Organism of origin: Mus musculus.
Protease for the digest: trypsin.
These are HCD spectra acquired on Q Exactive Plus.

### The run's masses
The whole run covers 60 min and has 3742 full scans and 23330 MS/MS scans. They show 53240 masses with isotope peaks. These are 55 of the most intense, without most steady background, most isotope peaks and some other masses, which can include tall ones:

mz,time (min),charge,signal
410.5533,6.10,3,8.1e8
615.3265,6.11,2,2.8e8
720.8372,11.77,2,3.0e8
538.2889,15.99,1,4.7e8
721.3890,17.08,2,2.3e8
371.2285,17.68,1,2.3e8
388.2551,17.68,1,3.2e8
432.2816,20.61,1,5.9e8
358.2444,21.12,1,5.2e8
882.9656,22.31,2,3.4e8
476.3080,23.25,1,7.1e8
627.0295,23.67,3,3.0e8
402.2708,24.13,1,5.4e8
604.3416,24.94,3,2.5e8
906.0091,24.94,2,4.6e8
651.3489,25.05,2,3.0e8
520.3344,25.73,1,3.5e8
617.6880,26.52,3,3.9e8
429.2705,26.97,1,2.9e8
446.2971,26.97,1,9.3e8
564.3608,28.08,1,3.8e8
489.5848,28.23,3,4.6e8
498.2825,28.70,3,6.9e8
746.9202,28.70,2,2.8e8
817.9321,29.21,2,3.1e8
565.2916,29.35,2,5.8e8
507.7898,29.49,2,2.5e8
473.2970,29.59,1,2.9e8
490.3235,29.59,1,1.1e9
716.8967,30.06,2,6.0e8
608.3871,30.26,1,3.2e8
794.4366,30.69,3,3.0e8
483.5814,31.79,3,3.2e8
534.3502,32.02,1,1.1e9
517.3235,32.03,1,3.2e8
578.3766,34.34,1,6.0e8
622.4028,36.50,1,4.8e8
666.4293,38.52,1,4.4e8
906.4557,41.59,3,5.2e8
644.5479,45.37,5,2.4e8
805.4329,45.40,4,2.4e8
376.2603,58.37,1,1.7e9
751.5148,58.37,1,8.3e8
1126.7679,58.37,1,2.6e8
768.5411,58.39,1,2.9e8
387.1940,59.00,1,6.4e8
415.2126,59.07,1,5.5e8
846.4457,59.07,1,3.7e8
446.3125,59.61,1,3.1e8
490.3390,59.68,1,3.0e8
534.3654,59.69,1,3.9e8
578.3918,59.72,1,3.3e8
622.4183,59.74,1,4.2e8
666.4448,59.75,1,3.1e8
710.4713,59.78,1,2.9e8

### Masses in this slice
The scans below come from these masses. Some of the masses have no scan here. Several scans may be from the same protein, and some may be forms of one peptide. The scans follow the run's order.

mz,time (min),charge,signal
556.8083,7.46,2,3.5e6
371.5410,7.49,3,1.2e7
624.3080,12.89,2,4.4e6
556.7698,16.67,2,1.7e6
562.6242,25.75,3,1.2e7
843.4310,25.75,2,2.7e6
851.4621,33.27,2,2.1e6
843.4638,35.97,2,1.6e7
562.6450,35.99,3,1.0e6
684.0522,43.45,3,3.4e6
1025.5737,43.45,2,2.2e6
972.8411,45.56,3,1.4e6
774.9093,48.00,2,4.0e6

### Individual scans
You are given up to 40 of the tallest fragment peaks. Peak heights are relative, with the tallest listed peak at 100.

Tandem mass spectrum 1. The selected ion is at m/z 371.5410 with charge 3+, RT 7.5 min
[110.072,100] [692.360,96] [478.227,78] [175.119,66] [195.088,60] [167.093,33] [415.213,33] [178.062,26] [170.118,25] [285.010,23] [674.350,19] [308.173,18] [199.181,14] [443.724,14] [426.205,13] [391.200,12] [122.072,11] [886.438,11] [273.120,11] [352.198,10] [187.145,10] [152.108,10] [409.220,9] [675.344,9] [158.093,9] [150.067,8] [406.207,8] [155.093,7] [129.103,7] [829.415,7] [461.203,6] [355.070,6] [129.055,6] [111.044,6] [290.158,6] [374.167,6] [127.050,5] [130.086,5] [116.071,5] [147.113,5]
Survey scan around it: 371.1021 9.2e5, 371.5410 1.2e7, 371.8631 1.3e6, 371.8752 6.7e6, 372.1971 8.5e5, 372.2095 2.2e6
Ranked matches:
1) ILGHK(hib)STDR - good, 90%
Marked peaks:
* 110.072 = Imm-H
* 158.093 = y1-NH3
* 167.093 = int. GH-CO
* 175.119 = y1
* 195.088 = int. GH
* 199.181 = a2
* 273.120 = y2-NH3
* 308.173 = int. LGH
* 352.198 = int. HK(hib)
* 374.167 = y3-NH3
* 406.207 = y6-H2O++
* 409.220 = int. GHK(hib)
* 415.213 = y6++
* 443.724 = y7++
* 461.203 = y4-NH3
* 478.227 = y4
* 674.350 = y5-H2O
* 692.360 = y5
* 829.415 = y6
* 886.438 = y7

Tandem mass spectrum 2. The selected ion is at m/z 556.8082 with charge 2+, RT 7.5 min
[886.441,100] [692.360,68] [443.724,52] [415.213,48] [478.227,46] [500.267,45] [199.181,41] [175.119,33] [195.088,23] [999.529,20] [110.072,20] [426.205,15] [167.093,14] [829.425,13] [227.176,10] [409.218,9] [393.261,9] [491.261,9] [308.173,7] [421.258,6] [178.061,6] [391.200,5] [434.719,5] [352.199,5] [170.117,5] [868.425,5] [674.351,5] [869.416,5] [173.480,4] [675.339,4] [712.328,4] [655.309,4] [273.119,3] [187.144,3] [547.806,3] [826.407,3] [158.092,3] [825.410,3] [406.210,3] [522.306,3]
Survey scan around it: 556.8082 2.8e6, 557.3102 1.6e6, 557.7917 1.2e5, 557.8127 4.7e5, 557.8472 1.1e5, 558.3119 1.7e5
Same neutral mass as scan 1, at another charge and at about the same time. Shared peaks include scan 1's y1, y4, y5, y6, y6++, y7 and y7++.
Ranked matches:
1) ILGHK(hib)STDR - good, 90%
Marked peaks:
* 110.072 = Imm-H
* 158.092 = y1-NH3
* 167.093 = int. GH-CO
* 175.119 = y1
* 195.088 = int. GH
* 199.181 = a2
* 227.176 = b2
* 273.119 = y2-NH3
* 308.173 = int. LGH
* 352.199 = int. HK(hib)
* 393.261 = a4
* 406.210 = y6-H2O++
* 409.218 = int. GHK(hib)
* 415.213 = y6++
* 421.258 = b4
* 434.719 = y7-H2O++
* 443.724 = y7++
* 478.227 = y4
* 491.261 = y8-H2O++
* 500.267 = y8++
* 522.306 = int. LGHK(hib)
* 547.806 = prec-H2O++
* 674.351 = y5-H2O
* 675.339 = y5-NH3
* 692.360 = y5
* 829.425 = y6
* 868.425 = y7-H2O
* 869.416 = y7-NH3
* 886.441 = y7
* 999.529 = y8

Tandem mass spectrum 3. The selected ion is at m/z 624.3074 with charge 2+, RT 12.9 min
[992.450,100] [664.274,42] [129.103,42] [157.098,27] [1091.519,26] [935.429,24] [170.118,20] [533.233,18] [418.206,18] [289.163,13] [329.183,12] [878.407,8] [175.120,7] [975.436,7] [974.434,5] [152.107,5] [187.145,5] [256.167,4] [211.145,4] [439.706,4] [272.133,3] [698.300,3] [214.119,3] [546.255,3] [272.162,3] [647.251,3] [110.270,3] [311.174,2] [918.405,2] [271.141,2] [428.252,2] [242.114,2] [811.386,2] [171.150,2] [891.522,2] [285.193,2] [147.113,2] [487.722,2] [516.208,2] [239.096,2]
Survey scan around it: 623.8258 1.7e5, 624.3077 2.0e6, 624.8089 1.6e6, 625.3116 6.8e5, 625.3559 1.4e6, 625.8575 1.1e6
Ranked matches:
1) GVVGGK(hib)MDENR - good, 90%
Marked peaks:
* 129.103 = a2
* 157.098 = b2
* 175.120 = y1
* 214.119 = int. VGG
* 256.167 = b3
* 272.133 = y2-NH3
* 272.162 = int. GK(hib)
* 289.163 = y2
* 329.183 = int. GGK(hib)
* 418.206 = y3
* 428.252 = int. VGGK(hib)
* 439.706 = y6++
* 487.722 = y8-H2O++
* 516.208 = y4-NH3
* 533.233 = y4
* 647.251 = y5-NH3
* 664.274 = y5
* 878.407 = y6
* 918.405 = y7-NH3
* 935.429 = y7
* 974.434 = y8-H2O
* 992.450 = y8
* 1091.519 = y9

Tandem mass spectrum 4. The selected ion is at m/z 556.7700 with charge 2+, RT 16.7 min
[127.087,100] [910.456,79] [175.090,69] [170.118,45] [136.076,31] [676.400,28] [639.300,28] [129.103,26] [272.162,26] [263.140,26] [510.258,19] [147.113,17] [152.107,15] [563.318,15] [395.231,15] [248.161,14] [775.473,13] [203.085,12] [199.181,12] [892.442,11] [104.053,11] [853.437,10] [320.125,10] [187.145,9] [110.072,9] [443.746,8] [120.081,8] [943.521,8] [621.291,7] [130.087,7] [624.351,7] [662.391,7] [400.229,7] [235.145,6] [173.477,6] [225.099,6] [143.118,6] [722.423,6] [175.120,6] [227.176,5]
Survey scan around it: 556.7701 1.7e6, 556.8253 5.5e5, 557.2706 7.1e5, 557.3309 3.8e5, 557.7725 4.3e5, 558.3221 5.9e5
Ranked matches:
1) AMGK(hib)EDFTK - good, 90%
Marked peaks:
* 104.053 = Imm-M
* 120.081 = Imm-F
* 129.103 = y1-H2O
* 130.087 = y1-NH3
* 147.113 = y1
* 175.090 = a2
* 203.085 = b2
* 248.161 = y2
* 272.162 = int. GK(hib)
* 395.231 = y3
* 510.258 = y4
* 621.291 = y5-H2O
* 639.300 = y5
* 853.437 = y6
* 892.442 = y7-H2O
* 910.456 = y7

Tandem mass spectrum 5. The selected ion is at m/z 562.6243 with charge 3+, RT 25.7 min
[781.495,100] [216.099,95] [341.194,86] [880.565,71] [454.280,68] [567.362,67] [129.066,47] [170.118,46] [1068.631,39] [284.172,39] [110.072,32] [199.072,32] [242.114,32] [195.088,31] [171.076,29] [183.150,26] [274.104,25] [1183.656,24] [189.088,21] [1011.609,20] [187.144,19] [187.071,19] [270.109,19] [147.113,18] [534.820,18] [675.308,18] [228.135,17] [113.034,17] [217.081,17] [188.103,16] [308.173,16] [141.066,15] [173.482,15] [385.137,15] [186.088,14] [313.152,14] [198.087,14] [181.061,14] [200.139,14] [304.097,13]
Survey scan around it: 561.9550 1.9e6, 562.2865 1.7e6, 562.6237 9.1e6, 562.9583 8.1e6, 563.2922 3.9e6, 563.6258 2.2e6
Ranked matches:
1) TNADTDGMVK(hib)ILGHK - good, 90%
Marked peaks:
* 110.072 = Imm-H
* 147.113 = y1
* 186.088 = int. NA
* 187.071 = int. AD
* 188.103 = a2
* 189.088 = int. DT-CO
* 195.088 = int. GH
* 198.087 = b2-H2O
* 199.072 = b2-NH3
* 216.099 = b2
* 217.081 = int. DT
* 270.109 = b3-NH3
* 274.104 = int. TDG
* 284.172 = y2
* 304.097 = int. DGM
* 308.173 = int. LGH
* 341.194 = y3
* 385.137 = b4-NH3
* 454.280 = y4
* 534.820 = y9++
* 567.362 = y5
* 781.495 = y6
* 880.565 = y7
* 1011.609 = y8
* 1068.631 = y9
* 1183.656 = y10

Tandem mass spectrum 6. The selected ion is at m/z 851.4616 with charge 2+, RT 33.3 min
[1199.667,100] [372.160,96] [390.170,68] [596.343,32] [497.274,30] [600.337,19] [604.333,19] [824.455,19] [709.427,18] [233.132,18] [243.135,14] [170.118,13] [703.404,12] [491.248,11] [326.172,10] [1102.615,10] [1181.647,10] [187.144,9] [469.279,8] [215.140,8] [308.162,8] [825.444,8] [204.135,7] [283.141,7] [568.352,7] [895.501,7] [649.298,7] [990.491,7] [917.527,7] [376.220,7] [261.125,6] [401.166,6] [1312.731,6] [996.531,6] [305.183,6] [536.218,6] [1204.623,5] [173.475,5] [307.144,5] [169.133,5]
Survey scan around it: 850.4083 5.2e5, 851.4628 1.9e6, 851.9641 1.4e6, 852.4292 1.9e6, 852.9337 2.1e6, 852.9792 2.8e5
Ranked matches:
1) ELM(ox)IPGGAK(hib)VIDATGK - good, 90%
Marked peaks:
* 204.135 = y2
* 215.140 = a2
* 233.132 = int. LM(ox)-CO
* 243.135 = b2
* 261.125 = int. LM(ox)
* 283.141 = int. PGGA
* 305.183 = y3
* 326.172 = b3-CH4SO
* 372.160 = b3-H2O
* 376.220 = y4
* 390.170 = b3
* 491.248 = y5
* 497.274 = int. PGGAK(hib)
* 596.343 = int. PGGAK(hib)V
* 600.337 = y12++
* 604.333 = y6
* 703.404 = y7
* 917.527 = y8
* 1102.615 = y11
* 1181.647 = y12-H2O
* 1199.667 = y12

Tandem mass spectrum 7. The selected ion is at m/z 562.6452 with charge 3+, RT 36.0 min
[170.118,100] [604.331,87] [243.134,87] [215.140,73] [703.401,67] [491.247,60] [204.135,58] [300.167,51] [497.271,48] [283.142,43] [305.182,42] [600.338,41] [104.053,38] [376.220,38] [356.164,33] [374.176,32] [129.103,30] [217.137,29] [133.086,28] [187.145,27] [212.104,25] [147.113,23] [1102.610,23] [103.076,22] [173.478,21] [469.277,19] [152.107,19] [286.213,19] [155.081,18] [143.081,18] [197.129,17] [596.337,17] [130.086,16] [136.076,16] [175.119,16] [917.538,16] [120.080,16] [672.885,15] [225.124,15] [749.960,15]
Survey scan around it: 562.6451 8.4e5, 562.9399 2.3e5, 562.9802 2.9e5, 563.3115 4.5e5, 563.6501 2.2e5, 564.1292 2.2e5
Against scan 6, this peptide measures about 15.99 Da lighter. Shared peaks include that scan's y3, y4, y5, y6, y7, y8, y11 and y12++. Shifted by that mass: that scan's b3 to 374.176.
Ranked matches:
1) ELMIPGGAK(hib)VIDATGK - good, 90%
Marked peaks:
* 104.053 = Imm-M
* 129.103 = y1-H2O
* 130.086 = y1-NH3
* 147.113 = y1
* 155.081 = int. PG
* 204.135 = y2
* 212.104 = int. PGG
* 215.140 = a2
* 225.124 = b2-H2O
* 243.134 = b2
* 283.142 = int. PGGA
* 305.182 = y3
* 356.164 = b3-H2O
* 374.176 = b3
* 376.220 = y4
* 491.247 = y5
* 497.271 = int. PGGAK(hib)
* 596.337 = int. PGGAK(hib)V
* 600.338 = y12++
* 604.331 = y6
* 703.401 = y7
* 917.538 = y8
* 1102.610 = y11

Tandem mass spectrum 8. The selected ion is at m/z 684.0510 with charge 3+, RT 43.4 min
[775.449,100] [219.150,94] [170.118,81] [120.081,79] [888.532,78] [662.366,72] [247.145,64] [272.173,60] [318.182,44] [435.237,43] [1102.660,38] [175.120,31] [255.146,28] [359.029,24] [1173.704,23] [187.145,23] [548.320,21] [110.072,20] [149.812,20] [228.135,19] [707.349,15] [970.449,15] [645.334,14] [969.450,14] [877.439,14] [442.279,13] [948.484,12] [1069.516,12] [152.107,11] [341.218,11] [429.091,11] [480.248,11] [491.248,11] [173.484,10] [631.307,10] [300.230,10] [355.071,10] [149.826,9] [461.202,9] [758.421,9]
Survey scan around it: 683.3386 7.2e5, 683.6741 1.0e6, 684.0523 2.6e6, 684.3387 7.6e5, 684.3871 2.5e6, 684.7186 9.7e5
Ranked matches:
1) FVAVTSSNAAK(hib)ILNLYPR - good, 90%
Marked peaks:
* 120.081 = Imm-F
* 175.120 = y1
* 219.150 = a2
* 228.135 = int. LN
* 247.145 = b2
* 255.146 = y2-NH3
* 272.173 = y2
* 318.182 = b3
* 341.218 = int. ILN
* 435.237 = y3
* 548.320 = y4
* 645.334 = y5-NH3
* 662.366 = y5
* 758.421 = y6-NH3
* 775.449 = y6
* 877.439 = b9
* 888.532 = y7
* 948.484 = b10
* 1102.660 = y8
* 1173.704 = y9

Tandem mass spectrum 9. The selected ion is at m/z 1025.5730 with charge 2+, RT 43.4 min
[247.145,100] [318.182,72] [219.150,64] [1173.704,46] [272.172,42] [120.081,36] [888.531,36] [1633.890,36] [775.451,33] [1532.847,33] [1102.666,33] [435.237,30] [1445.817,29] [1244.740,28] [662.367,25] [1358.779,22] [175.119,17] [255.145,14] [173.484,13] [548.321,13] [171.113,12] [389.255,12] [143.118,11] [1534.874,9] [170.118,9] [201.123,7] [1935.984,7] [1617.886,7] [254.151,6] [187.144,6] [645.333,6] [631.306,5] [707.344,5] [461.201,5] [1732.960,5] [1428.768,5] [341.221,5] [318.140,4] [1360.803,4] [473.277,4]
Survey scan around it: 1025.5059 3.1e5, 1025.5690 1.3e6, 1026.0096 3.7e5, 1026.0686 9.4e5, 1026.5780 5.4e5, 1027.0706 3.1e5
Same neutral mass as scan 8, at another charge and at about the same time. The peaks in common include that scan's y2, y3, y4, y5, y6, y7, y8 and y9.
Ranked matches:
1) FVAVTSSNAAK(hib)ILNLYPR - good, 90%
Marked peaks:
* 120.081 = Imm-F
* 143.118 = int. VA-CO
* 171.113 = int. VA
* 175.119 = y1
* 201.123 = int. VT
* 219.150 = a2
* 247.145 = b2
* 255.145 = y2-NH3
* 272.172 = y2
* 318.182 = b3
* 341.221 = int. ILN
* 435.237 = y3
* 548.321 = y4
* 645.333 = y5-NH3
* 662.367 = y5
* 775.451 = y6
* 888.531 = y7
* 1102.666 = y8
* 1173.704 = y9
* 1244.740 = y10
* 1358.779 = y11
* 1445.817 = y12
* 1532.847 = y13
* 1633.890 = y14
* 1732.960 = y15

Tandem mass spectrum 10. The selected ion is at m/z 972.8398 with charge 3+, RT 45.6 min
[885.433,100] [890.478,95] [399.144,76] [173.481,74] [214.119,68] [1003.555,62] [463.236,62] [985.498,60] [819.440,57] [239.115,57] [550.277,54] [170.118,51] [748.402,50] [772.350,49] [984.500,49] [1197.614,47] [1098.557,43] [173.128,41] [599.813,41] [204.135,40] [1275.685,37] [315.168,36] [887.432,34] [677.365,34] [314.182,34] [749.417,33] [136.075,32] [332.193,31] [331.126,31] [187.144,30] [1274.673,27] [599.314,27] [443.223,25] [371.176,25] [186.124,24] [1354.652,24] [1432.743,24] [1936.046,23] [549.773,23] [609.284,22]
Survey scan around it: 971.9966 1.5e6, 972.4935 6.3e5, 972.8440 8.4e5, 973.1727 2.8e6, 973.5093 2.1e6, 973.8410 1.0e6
Ranked matches:
1) THC(cam)PIYLVNVSSISAGDVIAAAK(hib)MQGK - good, 90%
Marked peaks:
* 136.075 = Imm-Y
* 186.124 = y2-H2O
* 204.135 = y2
* 214.119 = int. VN
* 239.115 = b2
* 314.182 = y3-H2O
* 315.168 = y3-NH3
* 331.126 = int. SAGD
* 332.193 = y3
* 371.176 = int. C(cam)PI
* 399.144 = b3
* 443.223 = b7++
* 463.236 = y4
* 549.773 = b9++
* 599.314 = b10++
* 609.284 = b5
* 677.365 = y5
* 748.402 = y6
* 772.350 = b6
* 819.440 = y7
* 885.433 = b7
* 890.478 = y8
* 984.500 = b8
* 985.498 = b8 isotope
* 1003.555 = y9
* 1098.557 = b9
* 1197.614 = b10
* 1274.673 = y12
* 1275.685 = y12 isotope
* 1354.652 = b12-NH3
* 1432.743 = y14

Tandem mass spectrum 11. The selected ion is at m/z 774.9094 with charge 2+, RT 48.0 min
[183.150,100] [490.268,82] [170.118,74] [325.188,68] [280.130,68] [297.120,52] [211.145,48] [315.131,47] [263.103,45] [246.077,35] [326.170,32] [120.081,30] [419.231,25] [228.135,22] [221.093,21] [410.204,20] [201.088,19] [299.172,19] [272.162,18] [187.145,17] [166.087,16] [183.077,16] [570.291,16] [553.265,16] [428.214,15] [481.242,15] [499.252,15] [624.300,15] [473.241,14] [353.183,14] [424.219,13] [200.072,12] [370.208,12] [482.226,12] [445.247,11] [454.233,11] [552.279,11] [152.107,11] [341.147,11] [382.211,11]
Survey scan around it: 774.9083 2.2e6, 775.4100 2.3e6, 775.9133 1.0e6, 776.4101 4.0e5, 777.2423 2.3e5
Ranked matches:
1) EANLAAAFGK(hib)PINF - good, 90%
Marked peaks:
* 120.081 = Imm-F
* 166.087 = y1
* 183.077 = b2-H2O
* 183.150 = int. PI-CO
* 201.088 = b2
* 211.145 = int. PI
* 228.135 = int. NL
* 263.103 = y2-NH3
* 272.162 = int. GK(hib)
* 280.130 = y2
* 297.120 = b3-H2O
* 299.172 = int. ANL
* 315.131 = b3
* 325.188 = int. PIN
* 370.208 = int. ANLA
* 410.204 = b4-H2O
* 419.231 = int. FGK(hib)
* 428.214 = b4
* 473.241 = y4-NH3
* 481.242 = b5-H2O
* 482.226 = b5-NH3
* 490.268 = y4
* 499.252 = b5
* 552.279 = b6-H2O
* 553.265 = b6-NH3
* 570.291 = b6
* 624.300 = b7-NH3

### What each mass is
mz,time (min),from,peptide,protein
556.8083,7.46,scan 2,ILGHK(hib)STDR,Dld
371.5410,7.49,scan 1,ILGHK(hib)STDR,Dld
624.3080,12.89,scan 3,GVVGGK(hib)MDENR,Dpysl5
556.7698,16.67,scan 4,AMGK(hib)EDFTK,Dpysl5
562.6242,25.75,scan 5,TNADTDGMVK(hib)ILGHK,Dld
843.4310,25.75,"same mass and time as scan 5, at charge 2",TNADTDGMVK(hib)ILGHK,Dld
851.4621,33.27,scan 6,ELM(ox)IPGGAK(hib)VIDATGK,Dpysl5
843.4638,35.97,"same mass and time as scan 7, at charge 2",ELMIPGGAK(hib)VIDATGK,Dpysl5
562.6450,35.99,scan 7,ELMIPGGAK(hib)VIDATGK,Dpysl5
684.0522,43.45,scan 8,FVAVTSSNAAK(hib)ILNLYPR,Dpysl5
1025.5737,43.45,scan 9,FVAVTSSNAAK(hib)ILNLYPR,Dpysl5
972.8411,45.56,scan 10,THC(cam)PIYLVNVSSISAGDVIAAAK(hib)MQGK,Dpysl5
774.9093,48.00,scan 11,EANLAAAFGK(hib)PINF,Dld

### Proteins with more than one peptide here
- Scans 1, 2, 5 and 11: 3 peptides of Dihydrolipoyl dehydrogenase, mitochondrial (Dld, O08749). These scans cover residues 431-449 and 496-509 of its 509 residues.
- Scans 3, 4, 6, 7, 8, 9 and 10: 5 peptides of Dihydropyrimidinase-related protein 5 (Dpysl5, Q9EQF6). These scans cover residues 41-56, 239-265, 335-343 and 362-390 of its 564 residues.